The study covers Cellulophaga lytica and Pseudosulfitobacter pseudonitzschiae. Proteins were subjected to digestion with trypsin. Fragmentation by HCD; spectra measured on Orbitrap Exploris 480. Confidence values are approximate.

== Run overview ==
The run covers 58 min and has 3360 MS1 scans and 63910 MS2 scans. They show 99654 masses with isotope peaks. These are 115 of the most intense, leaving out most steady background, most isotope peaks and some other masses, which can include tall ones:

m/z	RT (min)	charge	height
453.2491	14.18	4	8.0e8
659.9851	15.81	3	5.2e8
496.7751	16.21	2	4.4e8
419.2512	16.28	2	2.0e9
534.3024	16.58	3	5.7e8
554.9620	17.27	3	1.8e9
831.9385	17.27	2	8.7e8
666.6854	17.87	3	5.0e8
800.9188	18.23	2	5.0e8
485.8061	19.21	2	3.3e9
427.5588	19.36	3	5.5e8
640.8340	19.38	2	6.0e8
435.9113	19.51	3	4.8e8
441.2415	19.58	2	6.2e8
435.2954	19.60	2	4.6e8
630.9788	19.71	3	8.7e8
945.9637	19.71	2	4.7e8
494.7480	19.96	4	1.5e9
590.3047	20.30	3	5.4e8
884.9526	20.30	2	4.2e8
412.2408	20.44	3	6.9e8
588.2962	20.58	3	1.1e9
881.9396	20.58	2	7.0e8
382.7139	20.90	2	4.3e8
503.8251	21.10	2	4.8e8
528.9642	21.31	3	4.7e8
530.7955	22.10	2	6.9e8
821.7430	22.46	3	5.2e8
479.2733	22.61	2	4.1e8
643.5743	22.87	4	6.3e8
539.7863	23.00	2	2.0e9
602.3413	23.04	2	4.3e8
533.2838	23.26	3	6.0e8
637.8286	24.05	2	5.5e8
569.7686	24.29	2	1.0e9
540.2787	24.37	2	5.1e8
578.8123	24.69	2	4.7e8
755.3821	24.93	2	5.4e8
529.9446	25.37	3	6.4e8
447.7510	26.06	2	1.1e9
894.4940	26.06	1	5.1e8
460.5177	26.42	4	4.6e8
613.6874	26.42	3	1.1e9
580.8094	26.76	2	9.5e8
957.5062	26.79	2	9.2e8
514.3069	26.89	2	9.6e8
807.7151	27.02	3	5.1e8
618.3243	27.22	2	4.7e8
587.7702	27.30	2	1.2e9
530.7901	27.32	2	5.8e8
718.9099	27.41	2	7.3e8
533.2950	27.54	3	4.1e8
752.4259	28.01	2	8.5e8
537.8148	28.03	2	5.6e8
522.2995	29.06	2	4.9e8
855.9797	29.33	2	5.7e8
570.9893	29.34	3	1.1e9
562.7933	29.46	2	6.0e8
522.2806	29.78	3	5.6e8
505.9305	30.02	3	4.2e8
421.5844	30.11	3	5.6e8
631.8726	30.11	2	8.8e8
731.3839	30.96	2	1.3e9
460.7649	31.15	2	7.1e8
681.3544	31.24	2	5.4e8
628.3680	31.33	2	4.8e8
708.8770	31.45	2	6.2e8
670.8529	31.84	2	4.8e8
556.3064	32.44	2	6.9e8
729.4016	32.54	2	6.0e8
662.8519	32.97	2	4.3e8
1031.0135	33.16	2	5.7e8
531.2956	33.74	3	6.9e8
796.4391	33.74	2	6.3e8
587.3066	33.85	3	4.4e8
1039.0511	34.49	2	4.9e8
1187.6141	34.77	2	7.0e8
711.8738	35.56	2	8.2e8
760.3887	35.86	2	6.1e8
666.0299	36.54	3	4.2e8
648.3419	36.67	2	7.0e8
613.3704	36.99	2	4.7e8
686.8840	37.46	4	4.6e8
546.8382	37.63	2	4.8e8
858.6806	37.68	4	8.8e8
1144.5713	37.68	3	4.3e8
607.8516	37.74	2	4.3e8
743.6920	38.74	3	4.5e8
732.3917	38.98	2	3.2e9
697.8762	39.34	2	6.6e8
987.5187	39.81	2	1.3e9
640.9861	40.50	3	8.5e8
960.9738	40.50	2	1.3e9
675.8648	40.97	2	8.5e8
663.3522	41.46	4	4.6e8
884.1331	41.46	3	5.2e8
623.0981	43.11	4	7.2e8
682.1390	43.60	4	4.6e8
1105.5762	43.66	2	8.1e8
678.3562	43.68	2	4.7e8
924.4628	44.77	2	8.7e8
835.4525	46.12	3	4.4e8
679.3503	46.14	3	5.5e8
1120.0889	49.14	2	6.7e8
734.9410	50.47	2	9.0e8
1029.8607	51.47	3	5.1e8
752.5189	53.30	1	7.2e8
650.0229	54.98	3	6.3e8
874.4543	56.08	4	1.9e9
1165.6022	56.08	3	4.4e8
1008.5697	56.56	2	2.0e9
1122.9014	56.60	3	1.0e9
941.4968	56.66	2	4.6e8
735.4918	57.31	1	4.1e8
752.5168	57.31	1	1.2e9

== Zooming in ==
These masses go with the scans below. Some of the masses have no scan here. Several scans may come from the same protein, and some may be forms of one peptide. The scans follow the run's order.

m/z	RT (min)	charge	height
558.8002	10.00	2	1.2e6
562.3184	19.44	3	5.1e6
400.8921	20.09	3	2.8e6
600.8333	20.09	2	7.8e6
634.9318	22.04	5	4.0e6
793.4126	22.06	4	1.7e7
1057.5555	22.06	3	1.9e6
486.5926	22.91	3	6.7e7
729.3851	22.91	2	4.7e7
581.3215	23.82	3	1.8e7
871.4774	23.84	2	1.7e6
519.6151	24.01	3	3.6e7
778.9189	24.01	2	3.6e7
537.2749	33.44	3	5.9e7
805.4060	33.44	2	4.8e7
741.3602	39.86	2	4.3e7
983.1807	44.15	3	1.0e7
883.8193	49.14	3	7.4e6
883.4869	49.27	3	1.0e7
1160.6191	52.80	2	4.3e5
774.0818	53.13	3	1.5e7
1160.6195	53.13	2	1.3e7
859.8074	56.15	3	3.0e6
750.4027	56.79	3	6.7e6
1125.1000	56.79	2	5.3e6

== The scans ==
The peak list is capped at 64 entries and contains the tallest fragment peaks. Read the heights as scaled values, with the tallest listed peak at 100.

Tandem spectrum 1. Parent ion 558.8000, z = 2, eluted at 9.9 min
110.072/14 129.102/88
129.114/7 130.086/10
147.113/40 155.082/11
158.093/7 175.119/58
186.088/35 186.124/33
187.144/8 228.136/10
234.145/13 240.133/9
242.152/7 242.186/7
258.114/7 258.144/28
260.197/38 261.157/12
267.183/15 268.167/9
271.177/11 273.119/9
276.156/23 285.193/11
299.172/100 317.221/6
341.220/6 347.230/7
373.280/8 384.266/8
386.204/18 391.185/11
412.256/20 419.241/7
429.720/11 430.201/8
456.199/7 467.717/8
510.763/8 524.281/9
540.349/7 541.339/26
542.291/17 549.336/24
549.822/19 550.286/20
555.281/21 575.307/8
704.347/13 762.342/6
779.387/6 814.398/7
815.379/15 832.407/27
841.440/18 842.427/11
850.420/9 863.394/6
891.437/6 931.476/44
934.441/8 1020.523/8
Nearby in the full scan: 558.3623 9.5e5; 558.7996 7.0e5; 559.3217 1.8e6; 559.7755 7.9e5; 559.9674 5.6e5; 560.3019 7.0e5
What it could be: {"GKVQEAIDEK": 0.99}
From: ATP-dependent Clp protease proteolytic subunit (clpP, F0RAN7)
Annotation: 129.102: y1-H2O | 931.476: y8 | 147.113: y1 | 186.124: b2 | 258.144: y2-H2O | 832.407: y7 | 276.156: y2 | 550.286: prec-NH3^2+ | 841.440: b8 | 542.291: b5 | 815.379: y7-NH3 | 267.183: b3-H2O | 704.347: y6 | 285.193: b3 | 391.185: y3 | 130.086: y1-NH3 | 268.167: b3-NH3 | 524.281: b5-H2O | 575.307: y5 | 814.398: y7-H2O

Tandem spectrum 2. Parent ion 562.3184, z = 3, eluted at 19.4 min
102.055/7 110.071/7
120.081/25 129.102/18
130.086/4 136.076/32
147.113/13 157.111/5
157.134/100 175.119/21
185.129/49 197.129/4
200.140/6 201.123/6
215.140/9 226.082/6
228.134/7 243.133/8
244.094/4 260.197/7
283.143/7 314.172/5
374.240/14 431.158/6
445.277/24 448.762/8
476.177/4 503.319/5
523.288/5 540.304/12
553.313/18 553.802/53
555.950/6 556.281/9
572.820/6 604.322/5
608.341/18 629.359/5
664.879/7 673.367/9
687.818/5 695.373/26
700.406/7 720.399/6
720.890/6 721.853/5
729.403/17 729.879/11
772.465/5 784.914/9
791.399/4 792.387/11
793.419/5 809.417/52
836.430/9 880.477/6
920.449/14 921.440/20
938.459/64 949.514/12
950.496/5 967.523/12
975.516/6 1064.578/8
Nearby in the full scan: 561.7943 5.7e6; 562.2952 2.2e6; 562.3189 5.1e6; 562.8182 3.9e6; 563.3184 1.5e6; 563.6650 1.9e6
What it could be: {"VQEAIDEKLLNERK": 0.90}
From: ATP-dependent Clp protease proteolytic subunit (clpP, F0RAN7)
Annotation: 129.102: y1-H2O | 729.403: y12^2+ | 147.113: y1 | 784.914: y13-NH3^2+ | 664.879: y11^2+ | 102.055: immonium E | 228.134: b2 | 200.140: a2 | 720.890: y12-NH3^2+ | 720.399: y12-H2O^2+ | 572.820: y9^2+ | 523.288: b5-H2O | 772.465: y6 | 629.359: y10^2+ | 130.086: y1-NH3
Probable second peptide in the scan: ALENSYANIK, charge 2, m/z 561.79; its peaks: 185.129: b2 | 260.197: y2 | 314.172: b3 | 374.240: y3 | 445.277: y4 | 608.341: y5 | 695.373: y6 | 809.417: y7 | 938.459: y8

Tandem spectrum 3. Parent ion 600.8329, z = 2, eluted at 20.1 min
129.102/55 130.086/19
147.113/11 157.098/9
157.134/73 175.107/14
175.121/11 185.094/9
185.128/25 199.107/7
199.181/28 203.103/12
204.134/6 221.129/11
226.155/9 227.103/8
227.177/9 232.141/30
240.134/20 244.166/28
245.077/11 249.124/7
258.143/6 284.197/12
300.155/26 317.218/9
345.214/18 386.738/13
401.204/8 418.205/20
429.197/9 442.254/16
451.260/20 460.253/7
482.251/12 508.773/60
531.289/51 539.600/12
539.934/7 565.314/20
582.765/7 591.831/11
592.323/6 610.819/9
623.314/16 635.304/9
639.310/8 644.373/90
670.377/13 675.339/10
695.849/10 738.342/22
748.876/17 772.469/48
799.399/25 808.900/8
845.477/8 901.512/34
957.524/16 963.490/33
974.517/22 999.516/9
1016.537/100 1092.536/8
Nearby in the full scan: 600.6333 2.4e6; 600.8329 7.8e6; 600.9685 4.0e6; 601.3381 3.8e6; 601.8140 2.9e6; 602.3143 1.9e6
What it could be: {"AIDEKLLNER": 0.99}
From: ATP-dependent Clp protease proteolytic subunit (clpP, F0RAN7)
Annotation: 1016.537: y8 | 644.373: y5 | 157.134: a2 | 508.773: y8^2+ | 531.289: y4 | 772.469: y6 | 901.512: y7 | 199.181: int LL-CO | 300.155: b3 | 185.128: b2 | 451.260: y7^2+ | 240.134: int EK-H2O | 565.314: y9^2+ | 418.205: y3 | 442.254: y7-H2O^2+ | 670.377: b6 | 386.738: y6^2+ | 175.121: y1 | 245.077: int DE | 591.831: prec-H2O^2+ | 227.177: int LL | 999.516: y8-NH3 | 429.197: b4 | 401.204: a4 | 592.323: prec-NH3^2+ | 258.143: int EK

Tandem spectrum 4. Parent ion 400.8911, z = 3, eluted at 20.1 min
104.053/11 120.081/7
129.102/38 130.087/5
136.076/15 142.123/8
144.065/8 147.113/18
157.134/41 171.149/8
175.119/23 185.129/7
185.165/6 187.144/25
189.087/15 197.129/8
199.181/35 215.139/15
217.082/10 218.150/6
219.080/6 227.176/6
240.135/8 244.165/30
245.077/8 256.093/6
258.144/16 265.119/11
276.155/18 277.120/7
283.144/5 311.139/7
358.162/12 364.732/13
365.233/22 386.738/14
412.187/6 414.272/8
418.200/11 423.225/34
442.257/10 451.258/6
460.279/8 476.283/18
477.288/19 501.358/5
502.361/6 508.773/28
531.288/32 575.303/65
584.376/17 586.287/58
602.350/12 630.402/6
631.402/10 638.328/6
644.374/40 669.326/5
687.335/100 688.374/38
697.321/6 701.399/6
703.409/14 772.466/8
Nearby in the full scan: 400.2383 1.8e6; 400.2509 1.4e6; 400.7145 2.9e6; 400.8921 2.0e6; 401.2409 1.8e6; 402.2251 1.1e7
Same neutral mass as scan 3, at another charge and at about the same time. Recurring here: scan 3's y1, y3, y4, y5, y6, y6^2+, y7^2+ and y8^2+.
What it could be: {"AIDEKLLNER": 0.99}
From: ATP-dependent Clp protease proteolytic subunit (clpP, F0RAN7)
Annotation: 157.134: a2 | 644.374: y5 | 531.288: y4 | 508.773: y8^2+ | 175.119: y1 | 386.738: y6^2+ | 358.162: int IDE | 418.200: y3 | 442.257: y7-H2O^2+ | 772.466: y6 | 185.129: b2 | 451.258: y7^2+

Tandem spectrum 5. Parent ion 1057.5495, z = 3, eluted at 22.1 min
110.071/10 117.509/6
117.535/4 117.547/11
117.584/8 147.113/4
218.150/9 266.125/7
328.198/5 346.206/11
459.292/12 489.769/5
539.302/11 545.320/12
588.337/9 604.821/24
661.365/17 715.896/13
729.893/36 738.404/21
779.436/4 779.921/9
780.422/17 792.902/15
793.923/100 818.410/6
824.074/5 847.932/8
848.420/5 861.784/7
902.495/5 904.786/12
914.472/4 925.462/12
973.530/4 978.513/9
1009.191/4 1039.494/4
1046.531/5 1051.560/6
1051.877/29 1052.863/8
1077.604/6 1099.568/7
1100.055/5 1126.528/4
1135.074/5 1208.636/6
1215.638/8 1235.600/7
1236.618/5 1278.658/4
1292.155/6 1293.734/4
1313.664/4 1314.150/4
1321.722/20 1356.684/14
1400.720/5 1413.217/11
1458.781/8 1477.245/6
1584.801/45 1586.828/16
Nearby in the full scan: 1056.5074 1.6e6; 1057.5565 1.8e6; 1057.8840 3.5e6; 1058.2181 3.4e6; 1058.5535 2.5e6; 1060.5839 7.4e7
What it could be: {"RFIQPHAQVMIHQPSGGAGGQASNIEIQAK": 0.99}
From: ATP-dependent Clp protease proteolytic subunit (clpP, F0RAN7)
Annotation: 793.923: b13^2+ | 1584.801: y17 | 729.893: b12^2+ | 1051.877: prec-NH3^3+ | 604.821: b10^2+ | 1321.722: b11 | 661.365: b11^2+ | 1586.828: b13 | 792.902: y17^2+ | 1356.684: b26^2+ | 925.462: y19^2+ | 459.292: y4 | 545.320: b4 | 346.206: y3 | 539.302: b9^2+ | 1413.217: b27^2+ | 110.071: immonium H | 218.150: y2 | 588.337: y5 | 1458.781: b12 | 1215.638: y12 | 847.932: y18-H2O^2+ | 266.125: int HQ | 1477.245: b28^2+ | 1292.155: b25^2+ | 1208.636: b10 | 1077.604: b9 | 328.198: y3-H2O | 1400.720: y15 | 902.495: y8 | 848.420: y18-NH3^2+ | 489.769: b8^2+ | 1135.074: b22^2+ | 1313.664: y26^2+ | 1293.734: a11 | 779.436: b6 | 973.530: y9 | 147.113: y1 | 914.472: b16^2+

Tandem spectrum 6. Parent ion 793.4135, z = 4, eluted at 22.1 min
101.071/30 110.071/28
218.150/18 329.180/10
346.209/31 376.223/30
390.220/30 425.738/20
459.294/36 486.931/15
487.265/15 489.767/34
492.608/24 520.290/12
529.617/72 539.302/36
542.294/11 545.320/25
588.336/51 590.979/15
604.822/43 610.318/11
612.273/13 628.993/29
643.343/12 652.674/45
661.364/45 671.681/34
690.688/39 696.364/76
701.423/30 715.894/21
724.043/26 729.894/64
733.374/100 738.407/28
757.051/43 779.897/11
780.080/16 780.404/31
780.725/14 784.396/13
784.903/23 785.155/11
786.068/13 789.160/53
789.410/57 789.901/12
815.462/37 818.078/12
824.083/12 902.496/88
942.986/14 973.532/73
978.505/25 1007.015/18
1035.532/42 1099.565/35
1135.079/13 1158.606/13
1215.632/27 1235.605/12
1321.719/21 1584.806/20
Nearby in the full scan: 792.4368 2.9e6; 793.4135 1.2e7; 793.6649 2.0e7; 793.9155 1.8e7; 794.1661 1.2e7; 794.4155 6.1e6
The same neutral mass as scan 5, in a different charge state and at about the same time. Recurring here: scan 5's y2, y3, y4, y5, y8, y9, y12 and y17.
What it could be: {"RFIQPHAQVMIHQPSGGAGGQASNIEIQAK": 0.99}
From: ATP-dependent Clp protease proteolytic subunit (clpP, F0RAN7)
Annotation: 733.374: b21^3+ | 902.496: y8 | 973.532: y9 | 529.617: b13^3+ | 729.894: b12^2+ | 789.410: prec-NH3^4+ M+1 | 789.160: prec-NH3^4+ | 588.336: y5 | 661.364: b11^2+ | 652.674: b18^3+ | 604.822: b10^2+ | 757.051: b22^3+ | 1035.532: b20^2+ | 690.688: b20^3+ | 815.462: y7 | 539.302: b9^2+ | 459.294: y4 | 1099.565: b21^2+ | 671.681: b19^3+ | 489.767: b8^2+ | 346.209: y3 | 701.423: y6 | 390.220: b6^2+ | 101.071: immonium Q | 628.993: b17^3+ | 110.071: immonium H | 1215.632: y12 | 978.505: b18^2+ | 545.320: b4 | 784.903: y17-NH3^2+ M+1 | 1321.719: b11 | 1584.806: y17 | 425.738: b7^2+ | 1007.015: b19^2+ | 218.150: y2 | 487.265: y9^2+ | 486.931: b12^3+ | 590.979: b15^3+ | 942.986: b17^2+ | 786.068: b23^3+ | 1158.606: y11 | 1135.079: b22^2+ | 784.396: y17-NH3^2+ | 1235.605: b24^2+ | 824.083: b24^3+ | 542.294: y10-H2O^2+ | 329.180: y3-NH3

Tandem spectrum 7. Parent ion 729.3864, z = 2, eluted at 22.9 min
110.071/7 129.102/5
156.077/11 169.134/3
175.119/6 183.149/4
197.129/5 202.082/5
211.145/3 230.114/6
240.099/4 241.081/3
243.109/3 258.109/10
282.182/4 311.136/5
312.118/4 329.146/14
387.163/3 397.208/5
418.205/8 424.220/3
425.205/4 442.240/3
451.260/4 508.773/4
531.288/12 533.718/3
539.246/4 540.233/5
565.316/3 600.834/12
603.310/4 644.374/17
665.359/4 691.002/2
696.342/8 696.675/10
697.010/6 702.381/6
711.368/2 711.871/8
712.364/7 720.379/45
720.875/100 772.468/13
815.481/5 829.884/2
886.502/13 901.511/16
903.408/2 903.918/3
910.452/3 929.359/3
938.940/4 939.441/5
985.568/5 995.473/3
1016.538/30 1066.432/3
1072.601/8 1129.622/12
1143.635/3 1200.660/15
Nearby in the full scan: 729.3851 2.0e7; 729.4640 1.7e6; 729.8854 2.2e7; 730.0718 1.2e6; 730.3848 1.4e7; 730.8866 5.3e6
Compared with scan 4, this peptide measures about 257.11 Da heavier. Recurring here: scan 4's y1, y3, y4, y5, y6, y7^2+ and y8^2+.
What it could be: {"QEAIDEKLLNER": 0.99}
From: ATP-dependent Clp protease proteolytic subunit (clpP, F0RAN7)
Annotation: 720.875: prec-NH3^2+ | 720.379: prec-H2O^2+ | 1016.538: y8 | 644.374: y5 | 901.511: y7 | 1200.660: y10 | 329.146: b3 | 772.468: y6 | 531.288: y4 | 600.834: y10^2+ | 1129.622: y9 | 258.109: b2 | 418.205: y3 | 175.119: y1 | 230.114: a2 | 311.136: b3-H2O | 540.233: b5-NH3 | 539.246: b5-H2O | 312.118: b3-NH3 | 451.260: y7^2+ | 240.099: b2-H2O | 425.205: b4-NH3 | 508.773: y8^2+ | 665.359: y11^2+ | 241.081: b2-NH3 | 565.316: y9^2+ | 910.452: b8-NH3 | 424.220: b4-H2O

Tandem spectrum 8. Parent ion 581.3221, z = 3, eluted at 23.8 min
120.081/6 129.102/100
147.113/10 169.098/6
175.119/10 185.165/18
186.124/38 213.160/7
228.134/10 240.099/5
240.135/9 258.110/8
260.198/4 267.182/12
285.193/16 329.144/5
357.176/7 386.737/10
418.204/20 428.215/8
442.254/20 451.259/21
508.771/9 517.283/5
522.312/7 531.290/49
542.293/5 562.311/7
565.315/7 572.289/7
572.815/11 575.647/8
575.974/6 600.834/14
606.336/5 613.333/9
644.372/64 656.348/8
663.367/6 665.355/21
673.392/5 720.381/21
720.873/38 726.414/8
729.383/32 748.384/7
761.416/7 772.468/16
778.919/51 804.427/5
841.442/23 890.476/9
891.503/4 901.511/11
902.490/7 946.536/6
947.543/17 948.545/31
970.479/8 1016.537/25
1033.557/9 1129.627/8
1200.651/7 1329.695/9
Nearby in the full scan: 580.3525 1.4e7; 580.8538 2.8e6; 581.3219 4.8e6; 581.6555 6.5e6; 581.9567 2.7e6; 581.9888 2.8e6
Compared with scan 7, this peptide measures about 284.19 Da heavier. Recurring here: scan 7's y7^2+, y8, y8^2+, y9, y9^2+, y10, y10^2+ and y11^2+. Shifted by that mass: scan 7's b2 to 542.293 (b5 here), b3 to 613.333 (b6 here).
What it could be: {"GKVQEAIDEKLLNER": 0.99}
From: ATP-dependent Clp protease proteolytic subunit (clpP, F0RAN7)
Annotation: 644.372: y5 | 778.919: y13^2+ | 531.290: y4 | 720.873: y12-NH3^2+ | 186.124: b2 | 729.383: y12^2+ | 1016.537: y8 | 841.442: b8 | 451.259: y7^2+ | 665.355: y11^2+ | 720.381: y12-H2O^2+ | 418.204: y3 | 442.254: y7-H2O^2+ | 772.468: y6 | 285.193: b3 | 600.834: y10^2+ | 267.182: b3-H2O | 901.511: y7 | 228.134: int VQ | 386.737: y6^2+ | 175.119: y1 | 508.771: y8^2+ | 613.333: b6 | 1329.695: y11 | 970.479: b9 | 258.110: int QE | 656.348: y11-H2O^2+ | 575.647: prec-NH3^3+ | 726.414: b7 | 1129.627: y9 | 428.215: int VQEA | 562.311: y14^3+ | 1200.651: y10 | 565.315: y9^2+ | 357.176: int VQE | 169.098: b2-NH3 | 542.293: b5 | 329.144: int QEA | 240.099: int QE-H2O | 606.336: b11^2+

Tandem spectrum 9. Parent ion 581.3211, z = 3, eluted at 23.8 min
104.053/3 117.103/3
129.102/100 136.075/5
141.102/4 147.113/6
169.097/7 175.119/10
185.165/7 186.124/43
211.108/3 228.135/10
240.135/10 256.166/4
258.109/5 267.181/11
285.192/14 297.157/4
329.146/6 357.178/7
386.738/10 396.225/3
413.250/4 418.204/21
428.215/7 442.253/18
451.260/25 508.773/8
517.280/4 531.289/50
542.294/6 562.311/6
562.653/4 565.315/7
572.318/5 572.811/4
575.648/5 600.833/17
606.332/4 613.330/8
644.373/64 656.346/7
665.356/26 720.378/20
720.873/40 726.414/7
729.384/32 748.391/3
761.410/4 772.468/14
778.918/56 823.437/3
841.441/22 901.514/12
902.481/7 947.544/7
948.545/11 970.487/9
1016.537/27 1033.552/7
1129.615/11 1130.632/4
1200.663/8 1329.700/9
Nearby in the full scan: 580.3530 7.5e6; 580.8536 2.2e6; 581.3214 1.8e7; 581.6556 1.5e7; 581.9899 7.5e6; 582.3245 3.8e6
Same precursor as scan 8 and at about the same time. Shared peaks include scan 8's y9^2+, y10, y10^2+, y11, y11^2+, y12^2+, y13^2+ and y14^3+.
What it could be: {"GKVQEAIDEKLLNER": 0.99}
From: ATP-dependent Clp protease proteolytic subunit (clpP, F0RAN7)
Annotation: 644.373: y5 | 778.918: y13^2+ | 531.289: y4 | 186.124: b2 | 720.873: y12-NH3^2+ | 729.384: y12^2+ | 1016.537: y8 | 665.356: y11^2+ | 451.260: y7^2+ | 841.441: b8 | 418.204: y3 | 720.378: y12-H2O^2+ | 442.253: y7-H2O^2+ | 600.833: y10^2+ | 285.192: b3 | 772.468: y6 | 901.514: y7 | 267.181: b3-H2O | 1129.615: y9 | 386.738: y6^2+ | 228.135: int VQ | 175.119: y1 | 1329.700: y11 | 970.487: b9 | 508.773: y8^2+ | 1200.663: y10 | 613.330: b6 | 726.414: b7 | 428.215: int VQEA | 357.178: int VQE | 656.346: y11-H2O^2+ | 565.315: y9^2+ | 169.097: b2-NH3 | 329.146: int QEA | 542.294: b5 | 562.311: y14^3+ | 258.109: int QE | 575.648: prec-NH3^3+ | 413.250: b4 | 606.332: b11^2+ | 396.225: b4-NH3 | 823.437: b8-H2O

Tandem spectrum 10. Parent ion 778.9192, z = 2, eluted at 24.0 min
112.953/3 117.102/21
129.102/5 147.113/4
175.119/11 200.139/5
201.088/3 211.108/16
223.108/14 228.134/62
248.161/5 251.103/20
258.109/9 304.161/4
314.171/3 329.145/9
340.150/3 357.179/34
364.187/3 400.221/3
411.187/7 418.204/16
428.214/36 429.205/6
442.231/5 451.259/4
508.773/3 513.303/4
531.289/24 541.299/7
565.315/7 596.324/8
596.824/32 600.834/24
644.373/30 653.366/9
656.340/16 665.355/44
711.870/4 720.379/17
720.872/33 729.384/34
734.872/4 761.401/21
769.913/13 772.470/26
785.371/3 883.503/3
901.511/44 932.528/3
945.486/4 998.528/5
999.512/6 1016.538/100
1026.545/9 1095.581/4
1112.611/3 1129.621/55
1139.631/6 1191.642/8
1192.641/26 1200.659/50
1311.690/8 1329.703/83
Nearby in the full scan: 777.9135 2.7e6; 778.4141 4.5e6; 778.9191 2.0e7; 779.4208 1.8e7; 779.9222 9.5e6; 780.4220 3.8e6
Compared with scan 7, the neutral mass is about 99.07 Da heavier. Recurring here: that scan's y7^2+, y8, y8^2+, y9, y9^2+, y10, y10^2+ and y11^2+. Shifted by that mass: scan 7's b2 to 357.179 (b3 here), b3 to 428.214 (b4 here).
What it could be: {"VQEAIDEKLLNER": 0.99}
From: ATP-dependent Clp protease proteolytic subunit (clpP, F0RAN7)
Annotation: 1016.538: y8 | 1329.703: y11 | 228.134: b2 | 1129.621: y9 | 1200.659: y10 | 665.355: y11^2+ | 901.511: y7 | 428.214: b4 | 729.384: y12^2+ | 357.179: b3 | 720.872: y12-NH3^2+ | 644.373: y5 | 772.470: y6 | 600.834: y10^2+ | 531.289: y4 | 720.379: y12-H2O^2+ | 211.108: b2-NH3 | 418.204: y3 | 769.913: prec-H2O^2+ | 175.119: y1 | 1026.545: b9 | 329.145: int QEA | 258.109: int QE | 1311.690: y11-H2O | 411.187: b4-NH3 | 541.299: b5 | 565.315: y9^2+ | 999.512: y8-NH3 | 1139.631: b10 | 200.139: a2 | 442.231: int QEAI | 998.528: y8-H2O | 304.161: y2 | 513.303: a5 | 451.259: y7^2+ | 508.773: y8^2+ | 785.371: b7 | 314.171: int EAI | 883.503: y7-H2O | 201.088: int EA | 340.150: b3-NH3 | 400.221: a4

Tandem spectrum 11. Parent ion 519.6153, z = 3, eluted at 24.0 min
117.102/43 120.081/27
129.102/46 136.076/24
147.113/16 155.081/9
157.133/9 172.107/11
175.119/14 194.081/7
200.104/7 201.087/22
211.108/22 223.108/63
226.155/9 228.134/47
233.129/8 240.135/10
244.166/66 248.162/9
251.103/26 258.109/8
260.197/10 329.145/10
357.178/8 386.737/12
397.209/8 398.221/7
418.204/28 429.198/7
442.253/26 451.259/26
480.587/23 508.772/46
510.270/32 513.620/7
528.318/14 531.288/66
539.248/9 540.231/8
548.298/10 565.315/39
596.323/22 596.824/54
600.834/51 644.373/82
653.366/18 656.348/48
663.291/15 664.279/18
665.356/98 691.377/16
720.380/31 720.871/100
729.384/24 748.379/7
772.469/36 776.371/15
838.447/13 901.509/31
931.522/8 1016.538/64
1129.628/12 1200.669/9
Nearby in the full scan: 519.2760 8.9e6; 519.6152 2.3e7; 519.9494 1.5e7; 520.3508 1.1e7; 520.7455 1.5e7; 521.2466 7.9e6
Same neutral mass as scan 10, in a different charge state and at about the same time. Shared peaks include scan 10's y8, y8^2+, y9, y9^2+, y10, y10^2+, y11^2+ and y12^2+.
What it could be: {"VQEAIDEKLLNER": 0.99}
From: ATP-dependent Clp protease proteolytic subunit (clpP, F0RAN7)
Annotation: 720.871: y12-NH3^2+ | 665.356: y11^2+ | 644.373: y5 | 531.288: y4 | 1016.538: y8 | 600.834: y10^2+ | 656.348: y11-H2O^2+ | 228.134: b2 | 508.772: y8^2+ | 565.315: y9^2+ | 772.469: y6 | 720.380: y12-H2O^2+ | 901.509: y7 | 418.204: y3 | 442.253: y7-H2O^2+ | 451.259: y7^2+ | 729.384: y12^2+ | 201.087: int EA | 211.108: b2-NH3 | 175.119: y1 | 386.737: y6^2+ | 1129.628: y9 | 329.145: int QEA | 1200.669: y10 | 258.109: int QE | 357.178: b3 | 429.198: int EAID

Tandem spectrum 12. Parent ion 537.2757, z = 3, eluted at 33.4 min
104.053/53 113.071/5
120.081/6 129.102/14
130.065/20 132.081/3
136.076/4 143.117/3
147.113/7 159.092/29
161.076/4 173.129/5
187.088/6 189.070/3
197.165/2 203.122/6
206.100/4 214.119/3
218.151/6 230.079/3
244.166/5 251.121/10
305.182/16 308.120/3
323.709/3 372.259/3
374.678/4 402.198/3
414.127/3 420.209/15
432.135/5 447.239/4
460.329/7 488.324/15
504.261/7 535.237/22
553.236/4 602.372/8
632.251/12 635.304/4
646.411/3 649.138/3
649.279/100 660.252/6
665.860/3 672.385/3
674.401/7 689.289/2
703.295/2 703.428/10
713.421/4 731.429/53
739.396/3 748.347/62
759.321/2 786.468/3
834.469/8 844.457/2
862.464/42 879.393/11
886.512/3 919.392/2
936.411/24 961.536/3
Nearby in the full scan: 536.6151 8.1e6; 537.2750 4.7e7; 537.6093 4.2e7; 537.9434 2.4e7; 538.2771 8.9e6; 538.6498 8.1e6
What it could be: {"KVFLWGMVNDDSAK": 0.99}
From: ATP-dependent Clp protease proteolytic subunit (clpP, F0RAN7)
Annotation: 649.279: y6 | 748.347: y7 | 731.429: b6 | 104.053: immonium M | 862.464: b7 | 159.092: immonium W | 936.411: y9 | 535.237: y5 | 305.182: y3 | 488.324: b4 | 420.209: y4 | 129.102: y1-H2O | 632.251: y6-NH3 | 879.393: y8 | 703.428: a6 | 834.469: a7 | 460.329: a4 | 674.401: b5 | 147.113: y1 | 504.261: int FLWG | 218.151: y2 | 120.081: immonium F | 432.135: int NDDS | 374.678: y7^2+ | 553.236: y10-NH3^2+ | 713.421: b6-H2O | 447.239: int FLW | 161.076: int GM-CO | 646.411: a5 | 961.536: b8 | 189.070: int GM | 230.079: int ND | 214.119: int VN | 402.198: y4-H2O | 844.457: b7-H2O | 919.392: y9-NH3

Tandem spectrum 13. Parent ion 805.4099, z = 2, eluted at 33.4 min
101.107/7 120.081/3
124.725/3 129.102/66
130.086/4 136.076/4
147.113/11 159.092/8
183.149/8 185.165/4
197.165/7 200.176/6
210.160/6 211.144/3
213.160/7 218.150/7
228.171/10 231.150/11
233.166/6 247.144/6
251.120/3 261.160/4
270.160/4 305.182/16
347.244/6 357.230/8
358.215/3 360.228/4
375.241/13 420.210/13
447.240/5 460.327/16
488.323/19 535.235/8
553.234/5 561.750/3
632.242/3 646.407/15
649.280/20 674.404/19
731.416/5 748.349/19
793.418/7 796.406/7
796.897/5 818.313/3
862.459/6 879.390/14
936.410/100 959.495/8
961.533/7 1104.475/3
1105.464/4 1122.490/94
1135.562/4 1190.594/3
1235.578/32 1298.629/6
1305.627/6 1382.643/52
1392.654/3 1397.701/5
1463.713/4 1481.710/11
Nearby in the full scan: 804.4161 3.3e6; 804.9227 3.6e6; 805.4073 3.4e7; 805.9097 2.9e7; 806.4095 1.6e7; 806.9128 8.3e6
Same neutral mass as scan 12, at another charge and at about the same time. The peaks in common include that scan's y2, y3, y4, y5, y6, y7, y8 and y9.
What it could be: {"KVFLWGMVNDDSAK": 0.99}
From: ATP-dependent Clp protease proteolytic subunit (clpP, F0RAN7)
Annotation: 936.410: y9 | 1122.490: y10 | 129.102: y1-H2O | 1382.643: y12 | 1235.578: y11 | 649.280: y6 | 748.349: y7 | 488.323: b4 | 674.404: b5 | 460.327: a4 | 305.182: y3 | 646.407: a5 | 879.390: y8 | 420.210: y4 | 375.241: b3 | 1481.710: y13 | 147.113: y1 | 228.171: b2 | 159.092: immonium W | 357.230: b3-H2O | 535.235: y5 | 218.150: y2 | 101.107: a1 | 796.406: prec-H2O^2+ | 961.533: b8 | 233.166: int FL-CO | 200.176: a2 | 210.160: b2-H2O | 347.244: a3 | 247.144: int VF | 862.459: b7 | 1305.627: b11 | 447.240: int FLW | 553.234: y10-NH3^2+ | 796.897: prec-NH3^2+ | 731.416: b6 | 1105.464: y10-NH3 | 261.160: int FL | 130.086: y1-NH3 | 360.228: int VFL | 1463.713: b13 | 1104.475: y10-H2O | 1190.594: b10 | 1392.654: b12 | 211.144: b2-NH3 | 561.750: y10^2+ | 120.081: immonium F | 358.215: b3-NH3

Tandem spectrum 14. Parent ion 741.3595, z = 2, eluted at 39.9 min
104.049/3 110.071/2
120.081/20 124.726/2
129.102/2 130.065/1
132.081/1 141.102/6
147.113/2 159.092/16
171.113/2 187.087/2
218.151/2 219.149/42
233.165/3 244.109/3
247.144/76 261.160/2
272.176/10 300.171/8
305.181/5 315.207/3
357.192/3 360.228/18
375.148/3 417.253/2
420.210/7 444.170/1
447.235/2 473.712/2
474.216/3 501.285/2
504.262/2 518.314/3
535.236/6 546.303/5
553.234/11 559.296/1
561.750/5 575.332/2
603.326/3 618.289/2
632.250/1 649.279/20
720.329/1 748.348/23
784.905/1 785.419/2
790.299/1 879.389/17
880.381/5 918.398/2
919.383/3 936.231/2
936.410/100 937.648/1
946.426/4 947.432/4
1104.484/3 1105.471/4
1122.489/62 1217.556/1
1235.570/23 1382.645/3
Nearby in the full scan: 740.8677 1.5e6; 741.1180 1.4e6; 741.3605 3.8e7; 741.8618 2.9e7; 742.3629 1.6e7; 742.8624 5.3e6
Compared with scan 13, the neutral mass is about 128.10 Da lighter. The peaks in common include scan 13's y6, y7, y8, y9, y10, y10^2+, y11 and y12. Moved by the same mass: that scan's b3 to 247.144 (b2 here), b4 to 360.228 (b3 here), b5 to 546.303 (b4 here), b6 to 603.326 (b5 here).
What it could be: {"VFLWGMVNDDSAK": 0.99}
From: ATP-dependent Clp protease proteolytic subunit (clpP, F0RAN7)
Annotation: 936.410: y9 | 247.144: b2 | 1122.489: y10 | 219.149: a2 | 748.348: y7 | 1235.570: y11 | 120.081: immonium F | 649.279: y6 | 360.228: b3 | 879.389: y8 | 159.092: immonium W | 553.234: y10-NH3^2+ | 272.176: int LW-CO | 300.171: int LW | 420.210: y4 | 535.236: y5 | 561.750: y10^2+ | 546.303: b4 | 305.181: y3 | 1105.471: y10-NH3 | 244.109: int WG | 233.165: int FL-CO | 518.314: a4 | 1104.484: y10-H2O | 357.192: int LWG | 375.148: int WGM | 1382.645: y12 | 919.383: y9-NH3 | 603.326: b5 | 474.216: int WGMV | 261.160: int FL | 618.289: y11^2+ | 504.262: int FLWG | 129.102: y1-H2O | 575.332: a5 | 218.151: y2 | 918.398: y9-H2O | 147.113: y1 | 632.250: y6-NH3 | 444.170: int VNDD | 1217.556: y11-H2O

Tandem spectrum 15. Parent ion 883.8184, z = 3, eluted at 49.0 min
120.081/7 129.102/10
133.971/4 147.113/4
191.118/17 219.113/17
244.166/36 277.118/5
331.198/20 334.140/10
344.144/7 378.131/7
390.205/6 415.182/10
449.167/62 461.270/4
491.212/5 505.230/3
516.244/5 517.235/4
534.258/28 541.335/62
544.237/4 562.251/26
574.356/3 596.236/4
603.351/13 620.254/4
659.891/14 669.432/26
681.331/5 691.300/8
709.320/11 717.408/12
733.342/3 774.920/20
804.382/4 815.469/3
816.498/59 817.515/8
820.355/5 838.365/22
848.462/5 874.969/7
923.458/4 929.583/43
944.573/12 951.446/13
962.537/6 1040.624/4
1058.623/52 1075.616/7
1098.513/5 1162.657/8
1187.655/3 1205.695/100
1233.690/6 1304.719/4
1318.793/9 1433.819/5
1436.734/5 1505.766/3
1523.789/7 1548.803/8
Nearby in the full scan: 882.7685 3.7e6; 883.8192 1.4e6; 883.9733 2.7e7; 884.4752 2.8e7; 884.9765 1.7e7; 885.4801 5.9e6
What it could be: {"SLKSPVSTVC[+71.0371]TGLAASMGSILLSVGAK via the M+1 peak": 0.70}
From: ATP-dependent Clp protease proteolytic subunit (clpP, F0RAN7), if the peptide is right
Annotation: 669.432: y7-H2O | 944.573: y10 | 129.102: y1-H2O | 1162.657: y12 | 1075.616: y11 | 1233.690: y13 | 147.113: y1 | 1304.719: y14 | 461.270: y5 | 574.356: y6 | 1187.655: b24^2+

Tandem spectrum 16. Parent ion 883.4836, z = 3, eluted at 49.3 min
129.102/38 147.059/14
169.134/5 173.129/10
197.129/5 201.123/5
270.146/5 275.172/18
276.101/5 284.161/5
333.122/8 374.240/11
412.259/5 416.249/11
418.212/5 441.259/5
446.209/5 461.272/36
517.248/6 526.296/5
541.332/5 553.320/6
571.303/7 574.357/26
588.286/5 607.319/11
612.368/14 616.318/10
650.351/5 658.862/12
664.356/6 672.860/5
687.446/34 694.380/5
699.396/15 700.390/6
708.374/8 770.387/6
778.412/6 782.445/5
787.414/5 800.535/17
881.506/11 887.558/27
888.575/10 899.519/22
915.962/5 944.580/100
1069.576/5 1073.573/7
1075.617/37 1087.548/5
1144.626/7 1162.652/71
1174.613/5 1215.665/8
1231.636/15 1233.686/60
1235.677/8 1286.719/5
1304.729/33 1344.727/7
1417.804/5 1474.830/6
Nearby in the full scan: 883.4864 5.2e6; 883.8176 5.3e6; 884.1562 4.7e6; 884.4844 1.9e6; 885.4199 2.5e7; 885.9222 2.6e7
What it could be: {"SLKSPVSTVC[+71.0371]TGLAASMGSILLSVGAK": 0.90}
From: ATP-dependent Clp protease proteolytic subunit (clpP, F0RAN7)
Annotation: 944.580: y10 | 1162.652: y12 | 1233.686: y13 | 129.102: y1-H2O | 1075.617: y11 | 461.272: y5 | 687.446: y7 | 1304.729: y14 | 887.558: y9 | 574.357: y6 | 899.519: b9 | 275.172: y3 | 800.535: y8 | 699.396: b7 | 1231.636: b12 | 612.368: b6 | 881.506: b9-H2O | 416.249: b4 | 374.240: y4 | 607.319: b12-H2O^2+ | 616.318: b12^2+ | 173.129: a2 | 708.374: b14^2+ | 1215.665: y13-H2O | 333.122: int C[+71.0371]TG | 1073.573: b10 | 1344.727: b13 | 1144.626: y12-H2O | 1474.830: y16 | 700.390: y15-H2O^2+ | 664.356: b13-NH3^2+ | 778.412: b16-H2O^2+ | 276.101: int C[+71.0371]T | 201.123: b2 | 672.860: b13^2+ | 1174.613: b11 | 782.445: b8-H2O | 197.129: int PV | 441.259: b9-H2O^2+ | 169.134: int PV-CO | 284.161: int SPV | 446.209: int C[+71.0371]TGL | 1417.804: y15 | 915.962: b19-H2O^2+ | 1286.719: y14-H2O | 787.414: b16^2+

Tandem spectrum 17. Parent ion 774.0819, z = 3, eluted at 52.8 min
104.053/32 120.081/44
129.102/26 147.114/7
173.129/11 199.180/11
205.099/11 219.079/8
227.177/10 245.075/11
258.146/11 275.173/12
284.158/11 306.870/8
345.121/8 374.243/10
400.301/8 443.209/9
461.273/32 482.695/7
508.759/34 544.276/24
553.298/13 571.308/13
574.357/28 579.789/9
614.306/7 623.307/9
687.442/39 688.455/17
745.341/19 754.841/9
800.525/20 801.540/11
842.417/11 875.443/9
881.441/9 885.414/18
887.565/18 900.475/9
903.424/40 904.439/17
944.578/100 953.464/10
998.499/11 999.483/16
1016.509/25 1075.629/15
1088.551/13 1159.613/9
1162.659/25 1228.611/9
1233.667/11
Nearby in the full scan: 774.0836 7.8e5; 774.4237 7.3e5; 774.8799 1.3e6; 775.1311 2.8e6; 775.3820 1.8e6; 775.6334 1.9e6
Relative to scan 16, this peptide measures about 328.21 Da lighter. Shared peaks include that scan's y6, y7, y8, y9, y10, y11, y12 and y13. Shifted by that mass: that scan's b6 to 284.158 (b3 here), b9 to 571.308 (b6 here), b12 to 903.424 (b9 here), b13 to 1016.509 (b10 here).
What it could be: {"SPVSTVC[+71.0371]TGLAASMGSILLSVGAK": 0.90}
From: ATP-dependent Clp protease proteolytic subunit (clpP, F0RAN7)
Annotation: 944.578: y10 | 903.424: b9 | 687.442: y7 | 461.273: y5 | 104.053: immonium M | 574.357: y6 | 129.102: y1-H2O | 1162.659: y12 | 1016.509: b10 | 800.525: y8 | 745.341: b7 | 885.414: b9-H2O | 887.565: y9 | 1075.629: y11 | 571.308: b6 | 553.298: b6-H2O | 275.173: y3 | 1233.667: y13 | 199.180: int IL-CO | 258.146: y3-NH3 | 284.158: b3 | 998.499: b10-H2O | 227.177: int IL | 374.243: y4 | 219.079: int SM | 147.114: y1

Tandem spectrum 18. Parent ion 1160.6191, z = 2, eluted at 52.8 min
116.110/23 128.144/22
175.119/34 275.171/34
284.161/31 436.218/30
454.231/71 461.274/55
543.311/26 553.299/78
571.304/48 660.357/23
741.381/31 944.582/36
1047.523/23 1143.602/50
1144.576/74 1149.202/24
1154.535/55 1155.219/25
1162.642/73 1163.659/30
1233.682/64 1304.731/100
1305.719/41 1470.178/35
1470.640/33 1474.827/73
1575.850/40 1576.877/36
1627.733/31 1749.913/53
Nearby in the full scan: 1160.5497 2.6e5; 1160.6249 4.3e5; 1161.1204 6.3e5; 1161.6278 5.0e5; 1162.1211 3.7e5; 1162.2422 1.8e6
Same neutral mass as scan 17, in a different charge state and at about the same time. The peaks in common include scan 17's b3, b6, y3, y5, y10, y12 and y13.
What it could be: {"SPVSTVC[+71.0371]TGLAASMGSILLSVGAK": 0.90}
From: ATP-dependent Clp protease proteolytic subunit (clpP, F0RAN7)
Annotation: 1304.731: y14 | 553.299: b6-H2O | 1162.642: y12 | 1474.827: y16 | 454.231: b5-H2O | 1233.682: y13 | 461.274: y5 | 1749.913: y18 | 571.304: b6 | 1575.850: y17 | 944.582: y10 | 275.171: y3 | 284.161: b3 | 543.311: a6

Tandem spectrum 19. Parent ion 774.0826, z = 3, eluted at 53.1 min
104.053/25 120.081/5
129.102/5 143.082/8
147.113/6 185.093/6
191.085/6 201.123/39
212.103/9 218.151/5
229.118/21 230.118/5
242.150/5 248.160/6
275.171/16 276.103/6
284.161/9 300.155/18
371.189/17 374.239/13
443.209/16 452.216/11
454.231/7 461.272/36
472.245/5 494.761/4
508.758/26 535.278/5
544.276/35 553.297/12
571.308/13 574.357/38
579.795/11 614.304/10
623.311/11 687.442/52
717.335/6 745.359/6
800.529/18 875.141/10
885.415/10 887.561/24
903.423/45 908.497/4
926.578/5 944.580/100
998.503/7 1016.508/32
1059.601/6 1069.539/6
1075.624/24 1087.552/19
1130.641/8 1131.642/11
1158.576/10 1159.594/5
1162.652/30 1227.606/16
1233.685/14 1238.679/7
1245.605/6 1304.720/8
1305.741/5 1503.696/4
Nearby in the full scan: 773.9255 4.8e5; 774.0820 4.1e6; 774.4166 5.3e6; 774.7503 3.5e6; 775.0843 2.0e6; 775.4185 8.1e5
Same precursor as scan 17 and at about the same time. The peaks in common include scan 17's y6, y7, y8, y9, y10, y11, y12 and y13.
What it could be: {"SPVSTVC[+71.0371]TGLAASMGSILLSVGAK": 0.85}
From: ATP-dependent Clp protease proteolytic subunit (clpP, F0RAN7)
Annotation: 944.580: y10 | 687.442: y7 | 903.423: b9 | 201.123: y2-NH3 | 574.357: y6 | 461.272: y5 | 1016.508: b10 | 1162.652: y12 | 104.053: immonium M | 887.561: y9 | 1075.624: y11 | 1087.552: b11 | 800.529: y8 | 371.189: b4 | 275.171: y3 | 1227.606: b13-H2O | 1233.685: y13 | 571.308: b6 | 374.239: y4 | 553.297: b6-H2O | 885.415: b9-H2O | 1158.576: b12 | 284.161: b3 | 1304.720: y14 | 143.082: int AA | 998.503: b10-H2O | 454.231: b5-H2O | 745.359: b7 | 147.113: y1 | 1069.539: b11-H2O | 185.093: b2 | 276.103: int C[+71.0371]T | 1245.605: b13 | 129.102: y1-H2O | 472.245: b5 | 242.150: int GLA | 926.578: y10-H2O | 218.151: y2

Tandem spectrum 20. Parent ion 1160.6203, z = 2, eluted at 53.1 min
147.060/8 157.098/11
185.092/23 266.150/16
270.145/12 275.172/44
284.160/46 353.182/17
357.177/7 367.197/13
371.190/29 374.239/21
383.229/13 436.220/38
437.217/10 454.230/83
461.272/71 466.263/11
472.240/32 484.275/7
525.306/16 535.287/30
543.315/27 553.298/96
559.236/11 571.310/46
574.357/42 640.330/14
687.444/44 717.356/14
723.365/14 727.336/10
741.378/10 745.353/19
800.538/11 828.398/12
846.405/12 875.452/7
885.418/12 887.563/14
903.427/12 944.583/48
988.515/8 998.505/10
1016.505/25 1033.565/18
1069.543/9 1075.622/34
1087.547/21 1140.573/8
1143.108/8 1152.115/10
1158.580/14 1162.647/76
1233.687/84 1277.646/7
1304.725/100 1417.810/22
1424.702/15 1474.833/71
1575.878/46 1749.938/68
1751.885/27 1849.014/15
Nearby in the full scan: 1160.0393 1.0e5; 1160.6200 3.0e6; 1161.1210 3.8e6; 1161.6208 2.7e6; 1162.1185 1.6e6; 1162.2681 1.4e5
The same neutral mass as scan 19, at another charge and at about the same time. Shared peaks include that scan's y7, y8, y9, y10, y11, y12, y13 and y14.
What it could be: {"SPVSTVC[+71.0371]TGLAASMGSILLSVGAK": 0.90}
From: ATP-dependent Clp protease proteolytic subunit (clpP, F0RAN7)
Annotation: 1304.725: y14 | 553.298: b6-H2O | 1233.687: y13 | 454.230: b5-H2O | 1162.647: y12 | 1474.833: y16 | 461.272: y5 | 1749.938: y18 | 944.583: y10 | 1575.878: y17 | 571.310: b6 | 284.160: b3 | 275.172: y3 | 687.444: y7 | 574.357: y6 | 1075.622: y11 | 472.240: b5 | 371.190: b4 | 543.315: a6 | 1016.505: b10 | 185.092: b2 | 1417.810: y15 | 1087.547: b11 | 374.239: y4 | 745.353: b7 | 353.182: b4-H2O | 266.150: b3-H2O | 1849.014: y19 | 1158.580: b12 | 717.356: a7 | 887.563: y9 | 903.427: b9 | 885.418: b9-H2O | 846.405: b8 | 828.398: b8-H2O | 157.098: a2 | 800.538: y8 | 998.505: b10-H2O | 727.336: b7-H2O | 1152.115: prec-NH3^2+ | 1069.543: b11-H2O | 1140.573: b12-H2O | 988.515: a10 | 875.452: y18^2+ | 484.275: int PVSTV

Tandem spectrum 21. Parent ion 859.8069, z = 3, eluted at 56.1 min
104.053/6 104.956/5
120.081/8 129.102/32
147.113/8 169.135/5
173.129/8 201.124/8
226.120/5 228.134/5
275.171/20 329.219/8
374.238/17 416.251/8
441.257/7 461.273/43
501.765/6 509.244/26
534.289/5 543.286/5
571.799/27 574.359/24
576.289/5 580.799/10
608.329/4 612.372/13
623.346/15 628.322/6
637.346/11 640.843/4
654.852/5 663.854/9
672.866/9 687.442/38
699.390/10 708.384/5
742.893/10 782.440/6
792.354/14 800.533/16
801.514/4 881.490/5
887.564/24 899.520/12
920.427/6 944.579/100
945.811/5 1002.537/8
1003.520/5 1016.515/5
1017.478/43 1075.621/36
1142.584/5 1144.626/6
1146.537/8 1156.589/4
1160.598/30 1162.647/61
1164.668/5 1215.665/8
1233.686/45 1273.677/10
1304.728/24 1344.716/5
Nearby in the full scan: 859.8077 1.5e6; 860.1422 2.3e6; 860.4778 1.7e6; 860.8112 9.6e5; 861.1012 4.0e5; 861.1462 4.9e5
Compared with scan 16, the neutral mass is about 71.03 Da lighter. Recurring here: scan 16's y7, y8, y9, y10, y11, y12, y13 and y14. Shifted by that mass, divided by the ion's charge: scan 16's b10 to 1002.537, b12 to 1160.598, b12^2+ to 580.799, b13 to 1273.677, b13^2+ to 637.346.
What it could be: {"SLKSPVSTVCTGLAASMGSILLSVGAK": 0.90}
From: ATP-dependent Clp protease proteolytic subunit (clpP, F0RAN7)
Annotation: 944.579: y10 | 1162.647: y12 | 1233.686: y13 | 461.273: y5 | 687.442: y7 | 1075.621: y11 | 129.102: y1-H2O | 1160.598: b12 | 571.799: b12-H2O^2+ | 574.359: y6 | 887.564: y9 | 1304.728: y14 | 275.171: y3 | 374.238: y4 | 800.533: y8 | 612.372: b6 | 899.520: b9 | 637.346: b13^2+ | 580.799: b12^2+ | 742.893: b16-H2O^2+ | 1273.677: b13 | 663.854: b14-H2O^2+ | 672.866: b14^2+ | 173.129: a2 | 201.124: b2 | 1002.537: b10 | 416.251: b4 | 329.219: b3 | 147.113: y1 | 1215.665: y13-H2O | 441.257: b9-H2O^2+ | 501.765: b10^2+ | 104.053: immonium M | 782.440: b8-H2O | 1144.626: y12-H2O | 708.384: b15^2+ | 543.286: b11-H2O^2+ | 1142.584: b12-H2O | 228.134: int VGA | 1344.716: b14

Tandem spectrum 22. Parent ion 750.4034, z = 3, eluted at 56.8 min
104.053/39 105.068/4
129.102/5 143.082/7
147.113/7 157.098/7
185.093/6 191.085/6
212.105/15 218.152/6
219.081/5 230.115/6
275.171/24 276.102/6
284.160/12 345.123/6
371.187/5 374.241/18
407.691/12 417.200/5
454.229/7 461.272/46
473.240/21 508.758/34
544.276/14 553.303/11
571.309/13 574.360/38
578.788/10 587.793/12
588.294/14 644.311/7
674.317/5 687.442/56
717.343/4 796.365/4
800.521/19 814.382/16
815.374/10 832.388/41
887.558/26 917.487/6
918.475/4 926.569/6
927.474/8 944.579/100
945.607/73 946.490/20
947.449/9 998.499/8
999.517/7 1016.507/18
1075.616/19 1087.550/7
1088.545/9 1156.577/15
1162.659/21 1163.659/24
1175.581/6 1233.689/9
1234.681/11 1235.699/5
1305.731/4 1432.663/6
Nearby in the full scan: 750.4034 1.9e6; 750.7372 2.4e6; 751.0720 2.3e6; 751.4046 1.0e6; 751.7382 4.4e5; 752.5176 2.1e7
Compared with scan 18, the neutral mass is about 71.04 Da lighter. Recurring here: scan 18's b3, b6, y3, y5, y10, y12 and y13.
What it could be: {"SPVSTVCTGLAASMGSILLSVGAK": 0.90}
From: ATP-dependent Clp protease proteolytic subunit (clpP, F0RAN7)
Annotation: 944.579: y10 | 687.442: y7 | 461.272: y5 | 832.388: b9 | 104.053: immonium M | 574.360: y6 | 887.558: y9 | 275.171: y3 | 1163.659: y12 M+1 | 1162.659: y12 | 1075.616: y11 | 800.521: y8 | 374.241: y4 | 1016.507: b11 | 814.382: b9-H2O | 212.105: int AAS-H2O | 1156.577: b13-H2O | 571.309: b6 | 284.160: b3 | 553.303: b6-H2O | 1233.689: y13 | 1088.545: b12 M+1 | 998.499: b11-H2O | 143.082: int AA | 147.113: y1 | 157.098: a2 | 1087.550: b12 | 454.229: b5-H2O | 276.102: int SMG | 185.093: b2 | 926.569: y10-H2O | 191.085: int SM-CO | 230.115: int AAS | 218.152: y2 | 674.317: b7 | 219.081: int SM | 129.102: y1-H2O

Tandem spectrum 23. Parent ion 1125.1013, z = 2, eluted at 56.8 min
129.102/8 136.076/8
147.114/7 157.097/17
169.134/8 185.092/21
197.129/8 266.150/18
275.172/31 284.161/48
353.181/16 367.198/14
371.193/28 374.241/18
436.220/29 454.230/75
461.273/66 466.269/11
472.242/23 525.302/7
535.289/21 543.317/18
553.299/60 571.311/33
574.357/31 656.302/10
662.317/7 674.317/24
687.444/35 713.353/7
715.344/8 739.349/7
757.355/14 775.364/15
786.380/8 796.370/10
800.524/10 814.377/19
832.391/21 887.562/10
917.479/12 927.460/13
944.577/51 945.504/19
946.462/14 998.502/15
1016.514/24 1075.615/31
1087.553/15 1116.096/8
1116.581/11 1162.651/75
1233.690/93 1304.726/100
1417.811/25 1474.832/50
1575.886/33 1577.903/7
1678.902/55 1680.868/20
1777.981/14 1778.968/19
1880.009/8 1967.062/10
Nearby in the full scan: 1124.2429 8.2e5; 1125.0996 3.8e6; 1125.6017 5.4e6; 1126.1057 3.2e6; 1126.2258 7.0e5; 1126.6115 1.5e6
The same neutral mass as scan 22, in a different charge state and at about the same time. The peaks in common include that scan's y6, y7, y8, y9, y10, y11, y12 and y13.
What it could be: {"SPVSTVCTGLAASMGSILLSVGAK": 0.90}
From: ATP-dependent Clp protease proteolytic subunit (clpP, F0RAN7)
Annotation: 1304.726: y14 | 1233.690: y13 | 454.230: b5-H2O | 1162.651: y12 | 461.273: y5 | 553.299: b6-H2O | 1678.902: y18 | 944.577: y10 | 1474.832: y16 | 284.161: b3 | 687.444: y7 | 571.311: b6 | 1575.886: y17 | 574.357: y6 | 275.172: y3 | 1075.615: y11 | 371.193: b4 | 1417.811: y15 | 674.317: b7 | 1016.514: b11 | 472.242: b5 | 832.391: b9 | 185.092: b2 | 814.377: b9-H2O | 266.150: b3-H2O | 374.241: y4 | 543.317: a6 | 157.097: a2 | 353.181: b4-H2O | 1087.553: b12 | 998.502: b11-H2O | 775.364: b8 | 757.355: b8-H2O | 1777.981: y19 | 927.460: b10-H2O | 1116.581: prec-NH3^2+ | 800.524: y8 | 656.302: b7-H2O | 887.562: y9 | 197.129: int PV | 169.134: int PV-CO | 1116.096: prec-H2O^2+ | 129.102: y1-H2O | 147.114: y1

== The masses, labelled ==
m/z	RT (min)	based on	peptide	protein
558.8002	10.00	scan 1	GKVQEAIDEK	clpP
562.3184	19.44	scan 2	VQEAIDEKLLNERK	clpP
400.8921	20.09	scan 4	AIDEKLLNER	clpP
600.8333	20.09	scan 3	AIDEKLLNER	clpP
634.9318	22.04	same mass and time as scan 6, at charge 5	RFIQPHAQVMIHQPSGGAGGQASNIEIQAK	clpP
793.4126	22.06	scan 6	RFIQPHAQVMIHQPSGGAGGQASNIEIQAK	clpP
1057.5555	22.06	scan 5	RFIQPHAQVMIHQPSGGAGGQASNIEIQAK	clpP
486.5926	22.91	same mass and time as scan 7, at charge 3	QEAIDEKLLNER	clpP
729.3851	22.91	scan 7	QEAIDEKLLNER	clpP
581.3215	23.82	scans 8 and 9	GKVQEAIDEKLLNER	clpP
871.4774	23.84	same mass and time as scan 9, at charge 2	GKVQEAIDEKLLNER	clpP
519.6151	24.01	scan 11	VQEAIDEKLLNER	clpP
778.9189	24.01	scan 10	VQEAIDEKLLNER	clpP
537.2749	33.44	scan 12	KVFLWGMVNDDSAK	clpP
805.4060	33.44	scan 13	KVFLWGMVNDDSAK	clpP
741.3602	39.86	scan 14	VFLWGMVNDDSAK	clpP
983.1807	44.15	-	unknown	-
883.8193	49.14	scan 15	SLKSPVSTVC[+71.0371]TGLAASMGSILLSVGAK via the M+1 peak (uncertain)	clpP, if the peptide is right
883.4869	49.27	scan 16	SLKSPVSTVC[+71.0371]TGLAASMGSILLSVGAK	clpP
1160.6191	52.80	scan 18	SPVSTVC[+71.0371]TGLAASMGSILLSVGAK	clpP
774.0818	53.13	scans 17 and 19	SPVSTVC[+71.0371]TGLAASMGSILLSVGAK	clpP
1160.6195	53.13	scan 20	SPVSTVC[+71.0371]TGLAASMGSILLSVGAK	clpP
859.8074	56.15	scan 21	SLKSPVSTVCTGLAASMGSILLSVGAK	clpP
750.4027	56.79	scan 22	SPVSTVCTGLAASMGSILLSVGAK	clpP
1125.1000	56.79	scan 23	SPVSTVCTGLAASMGSILLSVGAK	clpP

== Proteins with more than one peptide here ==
- Scans 1, 2, 3, 4, 5, 6, 7, 8, 9, 10, 11, 12, 13, 14, 16, 17, 18, 19, 20, 21, 22 and 23: 11 peptides of ATP-dependent Clp protease proteolytic subunit (clpP, F0RAN7). These scans cover residues 6-34, 74-100 and 103-132 of its 182 residues. Scan 15 may belong here too.